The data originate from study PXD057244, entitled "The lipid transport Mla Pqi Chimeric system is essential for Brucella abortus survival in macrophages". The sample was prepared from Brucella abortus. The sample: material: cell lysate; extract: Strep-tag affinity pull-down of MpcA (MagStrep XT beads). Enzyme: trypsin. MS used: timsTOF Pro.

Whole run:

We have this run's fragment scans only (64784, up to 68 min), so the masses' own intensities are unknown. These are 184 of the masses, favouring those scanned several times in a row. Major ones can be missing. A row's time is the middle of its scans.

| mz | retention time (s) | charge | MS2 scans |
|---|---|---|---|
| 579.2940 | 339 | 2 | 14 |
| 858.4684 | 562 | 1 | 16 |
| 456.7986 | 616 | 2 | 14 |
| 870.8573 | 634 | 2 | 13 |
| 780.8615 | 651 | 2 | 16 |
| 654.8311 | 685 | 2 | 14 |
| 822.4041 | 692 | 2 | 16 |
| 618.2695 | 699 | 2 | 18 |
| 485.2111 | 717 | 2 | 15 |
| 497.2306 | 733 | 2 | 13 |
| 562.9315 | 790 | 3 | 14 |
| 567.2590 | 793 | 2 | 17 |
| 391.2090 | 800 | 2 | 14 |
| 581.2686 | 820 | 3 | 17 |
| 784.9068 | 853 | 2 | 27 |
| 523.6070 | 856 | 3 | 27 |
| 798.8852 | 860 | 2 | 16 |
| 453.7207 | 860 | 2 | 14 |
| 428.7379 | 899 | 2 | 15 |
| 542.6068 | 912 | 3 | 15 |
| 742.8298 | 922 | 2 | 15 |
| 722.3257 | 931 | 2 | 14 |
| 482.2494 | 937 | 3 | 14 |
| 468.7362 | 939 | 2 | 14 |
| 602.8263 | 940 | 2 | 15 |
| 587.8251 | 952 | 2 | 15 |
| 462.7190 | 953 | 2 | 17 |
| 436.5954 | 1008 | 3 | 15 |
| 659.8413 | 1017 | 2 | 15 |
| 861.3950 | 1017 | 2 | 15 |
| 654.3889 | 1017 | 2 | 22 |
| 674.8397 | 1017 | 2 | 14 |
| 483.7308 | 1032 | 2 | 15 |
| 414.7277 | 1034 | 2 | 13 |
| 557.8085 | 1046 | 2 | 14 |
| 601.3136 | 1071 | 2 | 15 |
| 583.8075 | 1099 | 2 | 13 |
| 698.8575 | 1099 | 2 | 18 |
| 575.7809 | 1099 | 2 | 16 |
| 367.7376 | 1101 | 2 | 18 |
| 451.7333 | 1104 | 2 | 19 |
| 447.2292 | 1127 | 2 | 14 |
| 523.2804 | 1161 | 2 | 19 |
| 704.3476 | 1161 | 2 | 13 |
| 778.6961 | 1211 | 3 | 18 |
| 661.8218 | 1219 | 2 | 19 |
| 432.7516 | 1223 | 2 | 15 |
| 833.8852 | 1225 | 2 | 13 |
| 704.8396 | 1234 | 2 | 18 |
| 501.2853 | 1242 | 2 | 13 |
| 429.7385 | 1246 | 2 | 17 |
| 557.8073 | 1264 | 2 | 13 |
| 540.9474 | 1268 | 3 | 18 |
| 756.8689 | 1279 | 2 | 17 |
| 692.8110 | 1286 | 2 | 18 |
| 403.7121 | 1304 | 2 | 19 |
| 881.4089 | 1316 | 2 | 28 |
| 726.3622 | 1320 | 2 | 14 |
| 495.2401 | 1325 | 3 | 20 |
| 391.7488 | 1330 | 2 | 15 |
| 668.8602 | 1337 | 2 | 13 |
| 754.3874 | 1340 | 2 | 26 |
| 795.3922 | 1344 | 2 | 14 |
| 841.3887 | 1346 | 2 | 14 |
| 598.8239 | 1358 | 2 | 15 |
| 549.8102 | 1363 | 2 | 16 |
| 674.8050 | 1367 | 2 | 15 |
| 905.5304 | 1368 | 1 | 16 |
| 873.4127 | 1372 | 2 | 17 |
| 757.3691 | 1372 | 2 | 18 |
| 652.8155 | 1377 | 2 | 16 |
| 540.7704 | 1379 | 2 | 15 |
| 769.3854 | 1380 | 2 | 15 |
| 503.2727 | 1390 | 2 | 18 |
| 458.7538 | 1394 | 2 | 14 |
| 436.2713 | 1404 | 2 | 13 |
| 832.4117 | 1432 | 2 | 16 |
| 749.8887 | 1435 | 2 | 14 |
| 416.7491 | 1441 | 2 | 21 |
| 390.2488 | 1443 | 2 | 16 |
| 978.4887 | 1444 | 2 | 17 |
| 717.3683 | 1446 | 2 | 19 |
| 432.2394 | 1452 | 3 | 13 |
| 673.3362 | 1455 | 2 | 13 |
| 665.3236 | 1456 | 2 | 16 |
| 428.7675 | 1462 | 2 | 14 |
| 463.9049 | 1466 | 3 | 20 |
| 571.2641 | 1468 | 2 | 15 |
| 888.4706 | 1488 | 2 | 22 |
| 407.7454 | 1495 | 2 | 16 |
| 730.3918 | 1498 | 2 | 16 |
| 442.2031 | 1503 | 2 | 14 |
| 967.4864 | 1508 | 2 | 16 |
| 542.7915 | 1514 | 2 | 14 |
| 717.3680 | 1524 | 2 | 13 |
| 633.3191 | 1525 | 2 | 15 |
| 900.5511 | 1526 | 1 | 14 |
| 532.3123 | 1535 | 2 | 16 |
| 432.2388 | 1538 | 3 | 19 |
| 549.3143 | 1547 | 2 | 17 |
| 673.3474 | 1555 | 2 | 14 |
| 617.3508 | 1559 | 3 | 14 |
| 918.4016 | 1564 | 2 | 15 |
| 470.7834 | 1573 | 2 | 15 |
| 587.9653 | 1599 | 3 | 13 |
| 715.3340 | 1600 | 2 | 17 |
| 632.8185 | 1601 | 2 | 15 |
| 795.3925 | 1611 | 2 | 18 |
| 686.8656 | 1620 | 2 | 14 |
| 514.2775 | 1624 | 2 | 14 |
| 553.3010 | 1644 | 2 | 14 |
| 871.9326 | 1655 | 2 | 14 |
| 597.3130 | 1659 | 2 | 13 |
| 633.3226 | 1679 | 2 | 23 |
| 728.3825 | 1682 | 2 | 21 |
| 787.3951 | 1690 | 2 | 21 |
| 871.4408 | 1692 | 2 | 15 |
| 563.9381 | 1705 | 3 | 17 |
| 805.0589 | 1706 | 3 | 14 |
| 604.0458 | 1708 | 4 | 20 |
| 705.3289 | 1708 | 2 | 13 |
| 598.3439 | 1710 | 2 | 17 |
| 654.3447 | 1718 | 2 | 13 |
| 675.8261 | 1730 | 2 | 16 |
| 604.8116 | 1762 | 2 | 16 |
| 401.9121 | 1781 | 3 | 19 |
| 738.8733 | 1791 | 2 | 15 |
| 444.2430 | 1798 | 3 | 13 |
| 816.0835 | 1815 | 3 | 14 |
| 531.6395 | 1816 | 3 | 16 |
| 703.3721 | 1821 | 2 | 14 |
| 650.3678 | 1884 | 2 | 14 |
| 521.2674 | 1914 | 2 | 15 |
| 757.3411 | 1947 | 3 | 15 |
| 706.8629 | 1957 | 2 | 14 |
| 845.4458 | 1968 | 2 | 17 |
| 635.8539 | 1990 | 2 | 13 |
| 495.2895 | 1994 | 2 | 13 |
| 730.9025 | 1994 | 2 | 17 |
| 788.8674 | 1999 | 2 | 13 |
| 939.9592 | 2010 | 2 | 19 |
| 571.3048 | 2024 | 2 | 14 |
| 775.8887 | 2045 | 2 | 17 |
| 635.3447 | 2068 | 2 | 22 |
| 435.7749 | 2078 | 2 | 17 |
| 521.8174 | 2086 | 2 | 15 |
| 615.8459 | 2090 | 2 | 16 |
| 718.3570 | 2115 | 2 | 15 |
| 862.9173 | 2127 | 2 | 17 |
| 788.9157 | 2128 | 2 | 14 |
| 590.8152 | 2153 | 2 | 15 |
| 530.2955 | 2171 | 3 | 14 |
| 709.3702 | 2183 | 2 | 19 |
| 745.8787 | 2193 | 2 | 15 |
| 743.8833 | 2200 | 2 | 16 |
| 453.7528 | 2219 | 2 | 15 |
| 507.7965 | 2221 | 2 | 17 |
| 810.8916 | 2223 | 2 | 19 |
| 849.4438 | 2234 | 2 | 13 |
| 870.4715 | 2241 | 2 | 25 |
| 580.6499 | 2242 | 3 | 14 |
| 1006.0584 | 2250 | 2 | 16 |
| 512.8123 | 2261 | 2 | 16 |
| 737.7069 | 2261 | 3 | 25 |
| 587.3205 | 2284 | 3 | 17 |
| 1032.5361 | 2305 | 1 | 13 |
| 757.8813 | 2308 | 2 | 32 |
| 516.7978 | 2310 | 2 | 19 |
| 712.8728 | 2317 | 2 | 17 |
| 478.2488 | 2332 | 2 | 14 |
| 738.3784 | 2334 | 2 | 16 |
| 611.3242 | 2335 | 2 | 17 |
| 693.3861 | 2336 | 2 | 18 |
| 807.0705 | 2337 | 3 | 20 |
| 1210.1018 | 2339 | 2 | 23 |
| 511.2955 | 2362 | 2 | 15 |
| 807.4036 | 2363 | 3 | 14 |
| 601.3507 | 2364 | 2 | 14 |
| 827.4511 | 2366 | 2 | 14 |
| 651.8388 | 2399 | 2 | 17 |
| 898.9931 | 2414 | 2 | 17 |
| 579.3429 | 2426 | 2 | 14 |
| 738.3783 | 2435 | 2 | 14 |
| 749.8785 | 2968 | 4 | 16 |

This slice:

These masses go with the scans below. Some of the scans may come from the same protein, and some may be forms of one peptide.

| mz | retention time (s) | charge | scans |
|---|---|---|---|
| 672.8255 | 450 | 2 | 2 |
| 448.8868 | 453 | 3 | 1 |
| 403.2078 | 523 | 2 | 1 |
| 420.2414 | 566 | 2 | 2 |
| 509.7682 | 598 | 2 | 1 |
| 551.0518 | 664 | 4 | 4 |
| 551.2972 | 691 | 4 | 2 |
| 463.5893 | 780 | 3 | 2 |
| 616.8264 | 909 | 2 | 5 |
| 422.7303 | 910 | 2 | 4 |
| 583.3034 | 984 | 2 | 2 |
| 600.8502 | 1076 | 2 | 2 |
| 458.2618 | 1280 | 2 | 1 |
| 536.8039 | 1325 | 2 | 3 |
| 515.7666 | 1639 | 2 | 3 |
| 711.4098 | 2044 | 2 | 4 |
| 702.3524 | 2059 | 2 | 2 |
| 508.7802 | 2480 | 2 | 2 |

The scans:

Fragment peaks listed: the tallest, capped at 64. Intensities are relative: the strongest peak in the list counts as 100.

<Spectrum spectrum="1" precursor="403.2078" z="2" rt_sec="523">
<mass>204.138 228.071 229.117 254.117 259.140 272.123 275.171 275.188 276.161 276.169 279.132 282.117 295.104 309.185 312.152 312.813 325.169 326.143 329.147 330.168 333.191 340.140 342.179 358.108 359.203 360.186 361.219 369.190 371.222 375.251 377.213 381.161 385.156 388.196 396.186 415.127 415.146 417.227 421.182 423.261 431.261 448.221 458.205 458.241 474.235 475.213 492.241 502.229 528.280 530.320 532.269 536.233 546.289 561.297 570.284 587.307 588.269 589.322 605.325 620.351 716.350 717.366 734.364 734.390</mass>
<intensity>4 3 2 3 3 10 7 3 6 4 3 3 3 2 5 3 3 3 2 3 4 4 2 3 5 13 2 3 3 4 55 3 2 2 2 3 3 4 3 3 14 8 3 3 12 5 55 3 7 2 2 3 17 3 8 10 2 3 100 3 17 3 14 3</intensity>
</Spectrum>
Peptide candidates: {"AELDTTR": 0.99}
Source protein: Kinesin (BruAb1_1029, Q57DA5)
Fragment annotation:
y2 276.17
y3 377.21
y4 492.24
y5 605.33
y6 734.36
y2-NH3 259.14
y3-H2O 359.20
y3-NH3 360.19
y4-H2O 474.24
y4-NH3 475.21
y6-H2O 716.35
int(LD) 229.12
int(LDT) 330.17

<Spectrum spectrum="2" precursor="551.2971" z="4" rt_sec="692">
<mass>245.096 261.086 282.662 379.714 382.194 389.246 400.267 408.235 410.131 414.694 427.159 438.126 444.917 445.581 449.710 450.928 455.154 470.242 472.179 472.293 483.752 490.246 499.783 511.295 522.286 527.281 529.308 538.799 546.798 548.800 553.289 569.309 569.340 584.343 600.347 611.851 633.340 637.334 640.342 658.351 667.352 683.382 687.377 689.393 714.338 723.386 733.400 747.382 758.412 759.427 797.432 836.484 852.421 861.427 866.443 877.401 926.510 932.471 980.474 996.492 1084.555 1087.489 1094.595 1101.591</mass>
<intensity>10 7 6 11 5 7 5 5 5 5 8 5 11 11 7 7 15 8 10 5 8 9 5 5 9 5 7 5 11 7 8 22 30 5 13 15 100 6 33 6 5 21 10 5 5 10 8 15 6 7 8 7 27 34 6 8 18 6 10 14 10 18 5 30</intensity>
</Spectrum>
Peptide candidates: {"SRPVEAPN[+0.9840]QKPAPAASAEKPR": 0.95}
Source protein: Kinesin (BruAb1_1029, Q57DA5)
Fragment annotation:
y3 400.27
y4 529.31
y5 600.35
y6 687.38
y7 758.41
y7++ 379.71
y9 926.51
y11 1094.60
y12++ 611.85
y12+++ 408.24
y13+++ 450.93
y14++ 733.40
b5 569.31
b6 640.34
b8 852.42
b9 980.47
y4-H2O 511.30
y11-H2O++ 538.80
y13-NH3++ 667.35
precursor-H2O++++ 546.80
precursor++ 1101.59
int(PN[+0.9840]QKPA) 637.33

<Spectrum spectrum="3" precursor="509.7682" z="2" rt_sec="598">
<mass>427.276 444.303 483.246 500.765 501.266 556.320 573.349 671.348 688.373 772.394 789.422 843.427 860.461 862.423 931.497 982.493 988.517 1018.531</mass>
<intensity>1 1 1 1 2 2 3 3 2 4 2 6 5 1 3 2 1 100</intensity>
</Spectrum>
Peptide candidates: {"SAATDEIRR": 0.99}
Source protein: Kinesin (BruAb1_1029, Q57DA5)
Fragment annotation:
y3 444.30
y4 573.35
y5 688.37
y6 789.42
y7 860.46
y8 931.50
y3-NH3 427.28
y4-NH3 556.32
y5-NH3 671.35
y6-NH3 772.39
y7-NH3 843.43
precursor-H2O++ 500.77
precursor 1018.53
precursor-H2O++ isotope 501.27

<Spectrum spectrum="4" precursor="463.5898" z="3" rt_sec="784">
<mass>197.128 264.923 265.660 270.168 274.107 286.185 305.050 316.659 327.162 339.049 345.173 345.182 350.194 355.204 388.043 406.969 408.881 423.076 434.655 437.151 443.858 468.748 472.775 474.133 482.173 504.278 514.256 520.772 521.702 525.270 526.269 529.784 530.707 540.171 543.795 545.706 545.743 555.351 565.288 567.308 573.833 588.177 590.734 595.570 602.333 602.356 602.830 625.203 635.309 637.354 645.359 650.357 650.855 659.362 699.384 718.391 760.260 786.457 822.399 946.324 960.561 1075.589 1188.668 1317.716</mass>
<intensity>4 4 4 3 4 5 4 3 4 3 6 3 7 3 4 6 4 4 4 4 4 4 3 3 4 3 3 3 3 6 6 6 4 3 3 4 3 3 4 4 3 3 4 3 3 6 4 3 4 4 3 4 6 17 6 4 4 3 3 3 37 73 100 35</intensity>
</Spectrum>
Against scan 1, this peptide measures about 583.35 Da heavier. Moved by the same mass: scan 1's y3 to 960.56 (y8 here), y4 to 1075.59 (y9 here), y5 to 1188.67 (y10 here), y6 to 1317.72 (y11 here).
Peptide candidates: {"AELDTTRGELKR": 0.90}
Source protein: Kinesin (BruAb1_1029, Q57DA5)
Fragment annotation:
y8 960.56
y9 1075.59
y10 1188.67
y11 1317.72
y11++ 659.36
y2-NH3 286.19
y9-NH3++ 529.78
y11-H2O++ 650.36
y11-NH3++ 650.86

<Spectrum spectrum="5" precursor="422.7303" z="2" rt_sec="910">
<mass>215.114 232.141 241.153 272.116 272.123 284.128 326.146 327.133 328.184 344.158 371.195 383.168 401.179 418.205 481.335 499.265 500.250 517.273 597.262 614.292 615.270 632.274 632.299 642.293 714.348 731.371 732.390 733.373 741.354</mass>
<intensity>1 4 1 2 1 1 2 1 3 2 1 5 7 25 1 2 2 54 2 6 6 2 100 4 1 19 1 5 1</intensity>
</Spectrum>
Peptide candidates: {"LVDVGEGR": 0.99}
Source protein: Kinesin (BruAb1_1029, Q57DA5)
Fragment annotation:
y2 232.14
y4 418.21
y5 517.27
y6 632.30
y7 731.37
b3 328.18
y2-NH3 215.11
y3-NH3 344.16
y4-NH3 401.18
y5-H2O 499.27
y5-NH3 500.25
y6-H2O 614.29
y6-NH3 615.27
y7-NH3 714.35
int(DVG) 272.12
int(VDVG) 371.20

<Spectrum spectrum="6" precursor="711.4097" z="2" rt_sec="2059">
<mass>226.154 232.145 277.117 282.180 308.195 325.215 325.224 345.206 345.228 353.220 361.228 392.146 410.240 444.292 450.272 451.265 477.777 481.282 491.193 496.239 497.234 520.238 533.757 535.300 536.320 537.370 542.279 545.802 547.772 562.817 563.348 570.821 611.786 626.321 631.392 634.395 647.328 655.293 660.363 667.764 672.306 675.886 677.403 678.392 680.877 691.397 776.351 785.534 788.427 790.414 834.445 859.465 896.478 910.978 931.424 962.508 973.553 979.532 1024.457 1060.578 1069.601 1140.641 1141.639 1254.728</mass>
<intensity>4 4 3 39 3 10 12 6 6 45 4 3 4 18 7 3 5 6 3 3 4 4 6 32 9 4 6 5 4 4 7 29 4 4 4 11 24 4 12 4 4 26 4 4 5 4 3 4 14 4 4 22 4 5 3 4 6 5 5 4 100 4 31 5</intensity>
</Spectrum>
Peptide candidates: {"APIAPLAQTDVAVR": 0.99}
Source protein: Kinesin (BruAb1_1029, Q57DA5)
Fragment annotation:
y3 345.23
y4 444.29
y6 660.36
y7 788.43
y8 859.47
y10 1069.60
y10++ 535.30
y11 1140.64
y11++ 570.82
y13++ 675.89
b3 282.18
b4 353.22
b5 450.27
b6 563.35
b7 634.40
y9-H2O++ 477.78
b11-NH3 1060.58
a4 325.22
int(PLAQ) 410.24

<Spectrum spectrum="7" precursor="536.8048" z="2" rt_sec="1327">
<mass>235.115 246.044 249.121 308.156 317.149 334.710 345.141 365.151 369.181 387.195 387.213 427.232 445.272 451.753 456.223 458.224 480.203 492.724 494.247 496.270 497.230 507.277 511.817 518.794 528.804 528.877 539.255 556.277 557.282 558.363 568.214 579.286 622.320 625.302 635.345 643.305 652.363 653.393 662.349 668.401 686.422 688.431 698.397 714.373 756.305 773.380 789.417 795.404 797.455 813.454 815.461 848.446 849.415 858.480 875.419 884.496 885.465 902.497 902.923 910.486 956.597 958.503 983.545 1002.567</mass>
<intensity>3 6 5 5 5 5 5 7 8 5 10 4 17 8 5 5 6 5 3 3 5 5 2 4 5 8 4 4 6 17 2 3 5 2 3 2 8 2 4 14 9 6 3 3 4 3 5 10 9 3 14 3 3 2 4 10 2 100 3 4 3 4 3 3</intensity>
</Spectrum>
Peptide candidates: {"AVSEQINALK": 0.99}
Source protein: Kinesin (BruAb1_1029, Q57DA5)
Fragment annotation:
y5 558.36
y6 686.42
y7 815.46
y8 902.50
y8++ 451.75
y7-H2O 797.46
y8-H2O 884.50
y8-NH3 885.47
b4-H2O 369.18
b8-H2O 795.40
int(SEQ) 345.14
int(QINA) 427.23
int(SEQI) 458.22

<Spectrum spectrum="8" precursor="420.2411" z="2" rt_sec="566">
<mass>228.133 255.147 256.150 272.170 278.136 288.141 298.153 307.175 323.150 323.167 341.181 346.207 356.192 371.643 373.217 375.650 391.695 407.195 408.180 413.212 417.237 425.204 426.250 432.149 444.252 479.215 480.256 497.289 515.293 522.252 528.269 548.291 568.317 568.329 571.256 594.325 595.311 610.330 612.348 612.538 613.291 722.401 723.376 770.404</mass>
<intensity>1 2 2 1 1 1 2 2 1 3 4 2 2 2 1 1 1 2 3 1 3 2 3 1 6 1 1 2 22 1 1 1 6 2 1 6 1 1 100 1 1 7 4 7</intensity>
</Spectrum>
Peptide candidates: {"VQPAATPR": 0.99}
Source protein: Kinesin (BruAb1_1029, Q57DA5)
Fragment annotation:
y2 272.17
y3 373.22
y4 444.25
y5 515.29
y6 612.35
b2 228.13
b6 568.32
y2-NH3 255.15
y3-NH3 356.19
y4-H2O 426.25
y5-H2O 497.29
y6-H2O 594.33
y6-NH3 595.31
y7-H2O 722.40
y7-NH3 723.38
b3-H2O 307.18
int(PAAT) 341.18

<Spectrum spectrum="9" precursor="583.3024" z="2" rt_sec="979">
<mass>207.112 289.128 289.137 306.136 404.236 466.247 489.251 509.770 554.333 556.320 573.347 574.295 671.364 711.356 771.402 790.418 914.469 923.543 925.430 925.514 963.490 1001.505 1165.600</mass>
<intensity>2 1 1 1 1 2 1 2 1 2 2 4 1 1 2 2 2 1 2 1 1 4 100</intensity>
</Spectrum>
Peptide candidates: {"FSAATDEIRR": 0.90}
Source protein: Kinesin (BruAb1_1029, Q57DA5)
Fragment annotation:
y4 573.35
y8++ 466.25
y9++ 509.77
y4-NH3 556.32
y6-H2O 771.40
y8-NH3 914.47
y9-NH3 1001.51
a2 207.11
precursor-H2O++ 574.30
precursor 1165.60

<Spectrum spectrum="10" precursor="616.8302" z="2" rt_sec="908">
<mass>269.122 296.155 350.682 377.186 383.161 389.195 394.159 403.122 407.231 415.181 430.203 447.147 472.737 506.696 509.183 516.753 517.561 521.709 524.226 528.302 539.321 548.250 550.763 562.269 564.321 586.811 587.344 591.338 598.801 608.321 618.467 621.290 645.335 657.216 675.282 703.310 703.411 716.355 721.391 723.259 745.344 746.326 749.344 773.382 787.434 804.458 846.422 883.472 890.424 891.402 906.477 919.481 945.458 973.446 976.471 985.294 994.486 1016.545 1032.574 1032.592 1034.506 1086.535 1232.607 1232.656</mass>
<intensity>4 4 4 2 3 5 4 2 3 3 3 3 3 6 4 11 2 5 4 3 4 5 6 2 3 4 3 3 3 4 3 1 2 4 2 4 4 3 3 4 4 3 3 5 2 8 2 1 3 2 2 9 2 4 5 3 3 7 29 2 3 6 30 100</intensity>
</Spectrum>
Relative to scan 4, the neutral mass is about 156.10 Da lighter. Shifted by that mass: scan 4's y8 to 804.46 (y7 here), y9 to 919.48 (y8 here), y10 to 1032.57 (y9 here).
Peptide candidates: {"AELDTTRGELK": 0.99}
Source protein: Kinesin (BruAb1_1029, Q57DA5)
Fragment annotation:
y6 703.41
y7 804.46
y8 919.48
y9 1032.57
b9 973.45
b10 1086.54
y7-NH3 787.43
b3-H2O 296.16
a9 945.46
precursor-NH3++ 608.32

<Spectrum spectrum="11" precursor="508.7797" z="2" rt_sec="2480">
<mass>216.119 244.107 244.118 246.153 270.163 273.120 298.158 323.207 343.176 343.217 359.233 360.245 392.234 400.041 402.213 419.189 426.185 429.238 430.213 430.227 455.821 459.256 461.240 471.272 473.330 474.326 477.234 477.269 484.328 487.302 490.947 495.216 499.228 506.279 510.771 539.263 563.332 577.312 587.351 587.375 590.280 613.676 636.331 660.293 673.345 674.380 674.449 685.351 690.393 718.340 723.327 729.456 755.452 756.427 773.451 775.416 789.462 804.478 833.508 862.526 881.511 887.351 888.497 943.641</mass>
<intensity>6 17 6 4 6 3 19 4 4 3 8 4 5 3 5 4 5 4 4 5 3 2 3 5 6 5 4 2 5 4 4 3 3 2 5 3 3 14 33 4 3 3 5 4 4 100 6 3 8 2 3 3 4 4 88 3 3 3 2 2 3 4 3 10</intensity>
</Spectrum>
Peptide candidates: {"GWVSDLLAR": 0.99}
Source protein: Kinesin (BruAb1_1029, Q57DA5)
Fragment annotation:
y2 246.15
y5 587.35
y6 674.38
y7 773.45
b2 244.11
b3 343.18
b4 430.21
y7-NH3 756.43
a4 402.21

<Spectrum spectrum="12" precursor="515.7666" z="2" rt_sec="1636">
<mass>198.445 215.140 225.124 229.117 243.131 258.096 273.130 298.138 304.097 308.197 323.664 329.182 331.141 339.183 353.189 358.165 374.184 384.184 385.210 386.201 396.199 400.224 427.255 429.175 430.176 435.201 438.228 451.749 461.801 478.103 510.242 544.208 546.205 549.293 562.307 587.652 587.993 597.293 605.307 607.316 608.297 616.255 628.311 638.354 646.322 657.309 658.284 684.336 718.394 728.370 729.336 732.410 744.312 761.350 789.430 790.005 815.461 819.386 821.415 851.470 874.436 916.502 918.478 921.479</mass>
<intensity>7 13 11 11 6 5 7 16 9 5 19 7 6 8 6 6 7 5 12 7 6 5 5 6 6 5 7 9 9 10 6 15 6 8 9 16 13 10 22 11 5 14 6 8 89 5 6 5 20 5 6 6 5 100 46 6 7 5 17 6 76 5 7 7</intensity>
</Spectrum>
Peptide candidates: {"GVLDMPAEAK": 0.90}
Source protein: Kinesin (BruAb1_1029, Q57DA5)
Fragment annotation:
y6 646.32
y6++ 323.66
y7 761.35
y8 874.44
b4 385.21
b7 684.34
y3-H2O 329.18
y4-H2O 400.22
y6-H2O 628.31
y7-NH3 744.31
int(PAE) 298.14
Apparently also in the isolation window: LEALGIC[+57.0215]GAK, charge 2, m/z 516.28; its peaks: b2 243.13, b4 427.26, y4 435.20, y6 605.31, y7 718.39, y8 789.43

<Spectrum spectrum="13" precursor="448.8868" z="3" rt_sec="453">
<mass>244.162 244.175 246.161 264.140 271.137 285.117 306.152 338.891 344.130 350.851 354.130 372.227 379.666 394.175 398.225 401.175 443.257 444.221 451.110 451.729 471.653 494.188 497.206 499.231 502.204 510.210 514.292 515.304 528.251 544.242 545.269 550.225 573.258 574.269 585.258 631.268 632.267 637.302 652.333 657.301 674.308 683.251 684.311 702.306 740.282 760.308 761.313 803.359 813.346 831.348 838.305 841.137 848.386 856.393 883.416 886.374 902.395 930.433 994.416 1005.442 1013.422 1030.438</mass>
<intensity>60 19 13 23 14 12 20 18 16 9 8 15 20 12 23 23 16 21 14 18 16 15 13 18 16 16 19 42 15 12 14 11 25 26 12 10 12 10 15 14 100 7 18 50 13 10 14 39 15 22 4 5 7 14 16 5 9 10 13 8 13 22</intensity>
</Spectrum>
Peptide candidates: {"ASREEEEAAQPK": 0.99}
Source protein: Kinesin (BruAb1_1029, Q57DA5)
Fragment annotation:
y2 244.16
y3 372.23
y4 443.26
y5 514.29
y11++ 637.30
b4 444.22
b5 573.26
b6 702.31
b7 831.35
b8 902.40
y8-H2O 883.42
b7-H2O 813.35
a5 545.27
a6 674.31

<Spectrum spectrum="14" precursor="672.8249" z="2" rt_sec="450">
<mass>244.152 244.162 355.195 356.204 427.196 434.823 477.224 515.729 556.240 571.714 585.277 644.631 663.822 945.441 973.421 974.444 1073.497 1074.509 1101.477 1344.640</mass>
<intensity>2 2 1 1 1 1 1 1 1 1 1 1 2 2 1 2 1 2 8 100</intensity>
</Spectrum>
Peptide candidates: {"ASREEEEAAQPK": 0.90}
Source protein: Kinesin (BruAb1_1029, Q57DA5)
Fragment annotation:
y2 244.16
y9++ 515.73
b9 973.42
b10 1101.48
y3-NH3 355.20
y10-NH3++ 585.28
b4-NH3 427.20
b5-NH3 556.24
precursor-H2O++ 663.82
precursor 1344.64

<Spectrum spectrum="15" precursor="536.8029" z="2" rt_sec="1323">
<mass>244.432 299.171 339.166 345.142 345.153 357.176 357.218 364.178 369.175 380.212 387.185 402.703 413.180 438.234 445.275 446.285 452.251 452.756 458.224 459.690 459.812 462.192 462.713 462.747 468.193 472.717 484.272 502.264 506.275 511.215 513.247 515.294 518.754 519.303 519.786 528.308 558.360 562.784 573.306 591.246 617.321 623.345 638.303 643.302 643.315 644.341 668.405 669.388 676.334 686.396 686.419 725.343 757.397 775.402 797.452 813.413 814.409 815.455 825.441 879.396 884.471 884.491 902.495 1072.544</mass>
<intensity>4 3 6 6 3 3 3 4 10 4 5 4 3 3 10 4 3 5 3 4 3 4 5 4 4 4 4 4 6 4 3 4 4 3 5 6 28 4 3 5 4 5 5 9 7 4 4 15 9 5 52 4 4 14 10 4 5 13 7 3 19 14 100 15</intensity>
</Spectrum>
The same precursor as scan 7 and at about the same time. Recurring here: that scan's y5, y6, y7 and y8.
Peptide candidates: {"AVSEQINALK": 0.99}
Source protein: Kinesin (BruAb1_1029, Q57DA5)
Fragment annotation:
y4 445.28
y5 558.36
y6 686.42
y7 815.46
y8 902.50
b4 387.19
b8 813.41
y6-NH3 669.39
y7-H2O 797.45
y8-H2O 884.49
b4-H2O 369.18
b7-NH3 725.34
int(INA) 299.17
int(SEQ) 345.14
int(SEQI) 458.22

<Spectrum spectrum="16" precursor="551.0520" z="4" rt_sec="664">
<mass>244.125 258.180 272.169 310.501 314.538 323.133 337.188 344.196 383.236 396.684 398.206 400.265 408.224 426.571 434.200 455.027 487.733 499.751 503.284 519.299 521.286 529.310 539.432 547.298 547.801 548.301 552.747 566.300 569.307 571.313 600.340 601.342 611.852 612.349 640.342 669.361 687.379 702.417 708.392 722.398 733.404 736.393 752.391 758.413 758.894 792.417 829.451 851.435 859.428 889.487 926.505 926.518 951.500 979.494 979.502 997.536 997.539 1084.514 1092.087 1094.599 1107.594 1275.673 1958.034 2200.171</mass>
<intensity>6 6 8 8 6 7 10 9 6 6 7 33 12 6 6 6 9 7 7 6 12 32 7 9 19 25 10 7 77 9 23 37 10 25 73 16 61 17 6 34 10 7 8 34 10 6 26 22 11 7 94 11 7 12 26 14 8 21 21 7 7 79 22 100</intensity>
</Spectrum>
Compared with scan 2, the neutral mass is about 0.98 Da lighter. The peaks in common include that scan's y3, y4, y5, y6, y7, y9, y11 and y12++. Moved by the same mass: scan 2's b8 to 851.44, b9 to 979.49.
Peptide candidates: {"SRPVEAPNQKPAPAASAEKPR": 0.99}
Source protein: Kinesin (BruAb1_1029, Q57DA5)
Fragment annotation:
y2 272.17
y3 400.27
y4 529.31
y5 600.34
y6 687.38
y6++ 344.20
y7 758.41
y8 829.45
y9 926.51
y10 997.54
y11 1094.60
y11++ 547.80
y12++ 611.85
y15+++ 521.29
y19 1958.03
b5 569.31
b6 640.34
b8 851.44
b9 979.49
b10 1107.59
b12 1275.67
b14++ 722.40
y3-NH3 383.24
y6-H2O 669.36
b16-H2O++ 792.42
a6 612.35
a9 951.50
int(PAPA) 337.19
int(PAASA) 398.21
int(PAPAA) 408.22
y11++ isotope 548.30

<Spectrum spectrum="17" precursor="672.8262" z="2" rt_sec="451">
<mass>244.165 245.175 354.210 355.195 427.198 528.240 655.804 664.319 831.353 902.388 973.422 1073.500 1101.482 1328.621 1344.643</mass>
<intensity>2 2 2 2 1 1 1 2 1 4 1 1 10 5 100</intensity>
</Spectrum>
Same neutral mass as scan 13, in a different charge state and at about the same time. The peaks in common include that scan's b7, b8 and y2.
Peptide candidates: {"ASREEEEAAQPK": 0.90}
Source protein: Kinesin (BruAb1_1029, Q57DA5)
Fragment annotation:
y2 244.17
b7 831.35
b8 902.39
b9 973.42
b10 1101.48
y3-NH3 355.20
b4-NH3 427.20
precursor-NH3++ 664.32
precursor 1344.64

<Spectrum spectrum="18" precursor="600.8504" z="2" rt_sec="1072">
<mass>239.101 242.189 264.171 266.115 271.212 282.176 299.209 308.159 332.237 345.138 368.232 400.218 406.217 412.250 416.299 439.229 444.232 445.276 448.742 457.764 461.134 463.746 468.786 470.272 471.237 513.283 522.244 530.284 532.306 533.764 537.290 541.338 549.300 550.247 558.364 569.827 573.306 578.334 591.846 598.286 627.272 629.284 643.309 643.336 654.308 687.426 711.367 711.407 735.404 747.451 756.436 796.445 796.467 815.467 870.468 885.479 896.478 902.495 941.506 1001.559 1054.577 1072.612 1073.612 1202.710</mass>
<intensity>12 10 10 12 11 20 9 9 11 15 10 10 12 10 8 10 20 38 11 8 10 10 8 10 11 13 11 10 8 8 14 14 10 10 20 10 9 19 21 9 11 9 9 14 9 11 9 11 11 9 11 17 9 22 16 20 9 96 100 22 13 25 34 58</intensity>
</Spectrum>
Against scan 7, this peptide measures about 128.09 Da heavier. Recurring here: scan 7's y5, y7 and y8.
Peptide candidates: {"KAVSEQINALK": 0.99}
Source protein: Kinesin (BruAb1_1029, Q57DA5)
Fragment annotation:
y4 445.28
y5 558.36
y7 815.47
y8 902.50
y9 1001.56
y10 1072.61
b3 299.21
b6 643.34
b7 756.44
b8 870.47
b9 941.51
b10 1054.58
y5-NH3 541.34
y8-NH3 885.48
b3-NH3 282.18
b4-H2O 368.23
a3 271.21
precursor-H2O++ 591.85
int(SEQ) 345.14

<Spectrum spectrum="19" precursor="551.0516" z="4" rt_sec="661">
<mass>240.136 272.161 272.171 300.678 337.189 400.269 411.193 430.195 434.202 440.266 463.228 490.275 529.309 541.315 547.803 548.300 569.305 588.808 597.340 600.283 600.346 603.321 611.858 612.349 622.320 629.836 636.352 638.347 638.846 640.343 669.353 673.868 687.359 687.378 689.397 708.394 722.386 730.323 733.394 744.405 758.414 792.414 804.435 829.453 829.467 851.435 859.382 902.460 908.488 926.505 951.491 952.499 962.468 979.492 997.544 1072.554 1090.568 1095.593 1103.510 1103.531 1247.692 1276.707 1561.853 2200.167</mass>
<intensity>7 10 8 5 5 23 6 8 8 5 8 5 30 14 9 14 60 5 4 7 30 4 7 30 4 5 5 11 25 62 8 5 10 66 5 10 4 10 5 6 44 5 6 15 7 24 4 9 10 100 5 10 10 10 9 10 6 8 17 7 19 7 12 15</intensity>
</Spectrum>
Same precursor as scan 16 and at about the same time. Shared peaks include scan 16's y5, y6, y7, y8, y9, y10, y11++ and y12++.
Peptide candidates: {"SRPVEAPNQKPAPAASAEKPR": 0.99}
Source protein: Kinesin (BruAb1_1029, Q57DA5)
Fragment annotation:
y2 272.17
y3 400.27
y4 529.31
y5 600.35
y5++ 300.68
y6 687.38
y7 758.41
y8 829.45
y9 926.51
y10 997.54
y11++ 547.80
y12++ 611.86
y15 1561.85
b4 440.27
b5 569.31
b6 640.34
b8 851.44
b9 979.49
b12++ 638.35
b14++ 722.39
y9-H2O 908.49
y10-H2O++ 490.28
b9-NH3 962.47
b10-NH3 1090.57
b12-NH3++ 629.84
b16-H2O++ 792.41
a6 612.35
int(APA) 240.14
int(PAPA) 337.19

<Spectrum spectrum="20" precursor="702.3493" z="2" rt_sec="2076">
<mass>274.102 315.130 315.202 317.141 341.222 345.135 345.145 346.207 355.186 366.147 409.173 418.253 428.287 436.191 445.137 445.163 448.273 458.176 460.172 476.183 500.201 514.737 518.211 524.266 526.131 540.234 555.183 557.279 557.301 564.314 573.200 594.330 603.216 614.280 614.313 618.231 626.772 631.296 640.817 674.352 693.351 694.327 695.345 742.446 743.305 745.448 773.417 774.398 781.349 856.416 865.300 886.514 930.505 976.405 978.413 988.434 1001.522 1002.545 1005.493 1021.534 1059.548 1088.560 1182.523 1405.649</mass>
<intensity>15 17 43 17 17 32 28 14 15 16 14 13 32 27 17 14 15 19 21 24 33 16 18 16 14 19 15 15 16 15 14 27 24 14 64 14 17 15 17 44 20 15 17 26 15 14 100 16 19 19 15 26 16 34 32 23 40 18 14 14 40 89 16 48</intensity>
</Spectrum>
Peptide candidates: {"ESVSDIVEQAAQK": 0.90}
Source protein: Kinesin (BruAb1_1029, Q57DA5)
Fragment annotation:
y3 346.21
y6 674.35
y7 773.42
y8 886.51
y9 1001.52
y10 1088.56
b5 518.21
b6 631.30
b5-H2O 500.20
precursor-H2O++ 693.35

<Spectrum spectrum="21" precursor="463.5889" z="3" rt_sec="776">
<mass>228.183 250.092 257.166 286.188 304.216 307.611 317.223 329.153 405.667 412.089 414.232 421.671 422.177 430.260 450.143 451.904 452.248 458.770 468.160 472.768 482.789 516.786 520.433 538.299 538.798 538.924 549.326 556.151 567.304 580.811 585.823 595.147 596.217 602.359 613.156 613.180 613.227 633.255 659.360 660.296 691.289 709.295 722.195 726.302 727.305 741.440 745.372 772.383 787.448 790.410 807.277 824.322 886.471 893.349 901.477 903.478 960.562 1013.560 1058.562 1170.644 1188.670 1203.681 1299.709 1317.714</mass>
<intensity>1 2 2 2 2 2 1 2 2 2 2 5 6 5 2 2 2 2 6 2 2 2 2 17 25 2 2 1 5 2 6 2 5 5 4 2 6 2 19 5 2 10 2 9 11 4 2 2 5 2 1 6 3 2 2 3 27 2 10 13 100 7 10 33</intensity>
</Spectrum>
The same precursor as scan 4 and at about the same time. Recurring here: that scan's y8, y10, y11 and y11++.
Peptide candidates: {"AELDTTRGELKR": 0.99}
Source protein: Kinesin (BruAb1_1029, Q57DA5)
Fragment annotation:
y5 602.36
y7++ 430.26
y8 960.56
y9++ 538.30
y10 1188.67
y11 1317.71
y11++ 659.36
y2-NH3 286.19
y6-NH3 741.44
y9-NH3 1058.56
y11-H2O 1299.71

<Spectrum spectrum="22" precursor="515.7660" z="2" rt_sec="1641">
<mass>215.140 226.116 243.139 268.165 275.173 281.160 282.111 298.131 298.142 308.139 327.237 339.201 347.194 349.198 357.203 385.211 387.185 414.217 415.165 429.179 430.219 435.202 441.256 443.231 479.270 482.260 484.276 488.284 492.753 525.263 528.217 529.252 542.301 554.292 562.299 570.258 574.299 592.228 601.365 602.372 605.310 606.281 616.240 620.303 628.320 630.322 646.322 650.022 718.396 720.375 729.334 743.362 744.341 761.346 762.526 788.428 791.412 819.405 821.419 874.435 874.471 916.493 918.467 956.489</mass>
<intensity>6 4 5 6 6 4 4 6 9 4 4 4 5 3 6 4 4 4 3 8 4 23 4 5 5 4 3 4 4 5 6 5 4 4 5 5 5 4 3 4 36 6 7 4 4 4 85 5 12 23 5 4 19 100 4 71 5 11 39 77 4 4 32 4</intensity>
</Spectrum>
Same precursor as scan 12 and at about the same time. Recurring here: scan 12's b4, y6, y7 and y8.
Peptide candidates: {"GVLDMPAEAK": 0.90}
Source protein: Kinesin (BruAb1_1029, Q57DA5)
Fragment annotation:
y3 347.19
y6 646.32
y7 761.35
y8 874.44
b4 385.21
y6-H2O 628.32
y9-NH3 956.49
int(PAE) 298.14
int(DMPA) 415.17
int(MPAE) 429.18
Apparently also in the isolation window: LEALGIC[+57.0215]GAK, charge 2, m/z 516.28; its peaks: y3 275.17, y4 435.20, b5 484.28, y6 605.31, y7 718.40, y9 918.47

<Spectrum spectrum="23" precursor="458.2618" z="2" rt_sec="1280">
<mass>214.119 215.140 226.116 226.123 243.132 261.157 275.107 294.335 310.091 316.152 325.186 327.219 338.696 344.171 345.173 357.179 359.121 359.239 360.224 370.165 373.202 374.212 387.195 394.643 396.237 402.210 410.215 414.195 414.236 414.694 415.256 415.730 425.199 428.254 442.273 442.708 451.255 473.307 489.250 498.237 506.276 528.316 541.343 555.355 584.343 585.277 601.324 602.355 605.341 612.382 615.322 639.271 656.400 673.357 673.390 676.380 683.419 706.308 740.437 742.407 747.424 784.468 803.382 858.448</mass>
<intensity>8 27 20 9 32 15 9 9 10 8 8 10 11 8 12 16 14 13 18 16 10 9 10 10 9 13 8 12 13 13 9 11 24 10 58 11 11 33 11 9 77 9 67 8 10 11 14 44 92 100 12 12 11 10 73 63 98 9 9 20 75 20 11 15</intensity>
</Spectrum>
Peptide candidates: {"ELAEIVNK": 0.99}
Source protein: Kinesin (BruAb1_1029, Q57DA5)
Fragment annotation:
y2 261.16
y3 360.22
y4 473.31
y5 602.36
y6 673.39
b2 243.13
y5-H2O 584.34
b4-H2O 425.20
a2 215.14

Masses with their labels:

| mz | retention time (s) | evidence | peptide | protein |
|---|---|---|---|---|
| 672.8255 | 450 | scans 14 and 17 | ASREEEEAAQPK | Kinesin (Q57DA5) |
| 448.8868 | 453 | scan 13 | ASREEEEAAQPK | Kinesin (Q57DA5) |
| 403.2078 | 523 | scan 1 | AELDTTR | Kinesin (Q57DA5) |
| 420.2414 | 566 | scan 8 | VQPAATPR | Kinesin (Q57DA5) |
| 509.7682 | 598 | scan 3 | SAATDEIRR | Kinesin (Q57DA5) |
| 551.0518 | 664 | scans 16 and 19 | SRPVEAPNQKPAPAASAEKPR | Kinesin (Q57DA5) |
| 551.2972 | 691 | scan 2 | SRPVEAPN[+0.9840]QKPAPAASAEKPR | Kinesin (Q57DA5) |
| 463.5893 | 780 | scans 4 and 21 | AELDTTRGELKR | Kinesin (Q57DA5) |
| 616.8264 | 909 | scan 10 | AELDTTRGELK | Kinesin (Q57DA5) |
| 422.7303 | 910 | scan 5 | LVDVGEGR | Kinesin (Q57DA5) |
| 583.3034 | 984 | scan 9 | FSAATDEIRR | Kinesin (Q57DA5) |
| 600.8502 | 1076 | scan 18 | KAVSEQINALK | Kinesin (Q57DA5) |
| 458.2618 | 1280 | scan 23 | ELAEIVNK | Kinesin (Q57DA5) |
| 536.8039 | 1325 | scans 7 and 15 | AVSEQINALK | Kinesin (Q57DA5) |
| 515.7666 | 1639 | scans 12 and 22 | GVLDMPAEAK | Kinesin (Q57DA5) |
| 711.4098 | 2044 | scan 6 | APIAPLAQTDVAVR | Kinesin (Q57DA5) |
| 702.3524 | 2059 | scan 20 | ESVSDIVEQAAQK | Kinesin (Q57DA5) |
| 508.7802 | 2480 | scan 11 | GWVSDLLAR | Kinesin (Q57DA5) |

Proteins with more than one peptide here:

- Scans 1, 2, 3, 4, 5, 6, 7, 8, 9, 10, 11, 12, 13, 14, 15, 16, 17, 18, 19, 20, 21, 22 and 23: 16 peptides of Kinesin (BruAb1_1029, Q57DA5). These scans cover residues 1268-1290, 1297-1318, 1326-1344, 1348-1355 and 1373-1436 of its 1553 residues.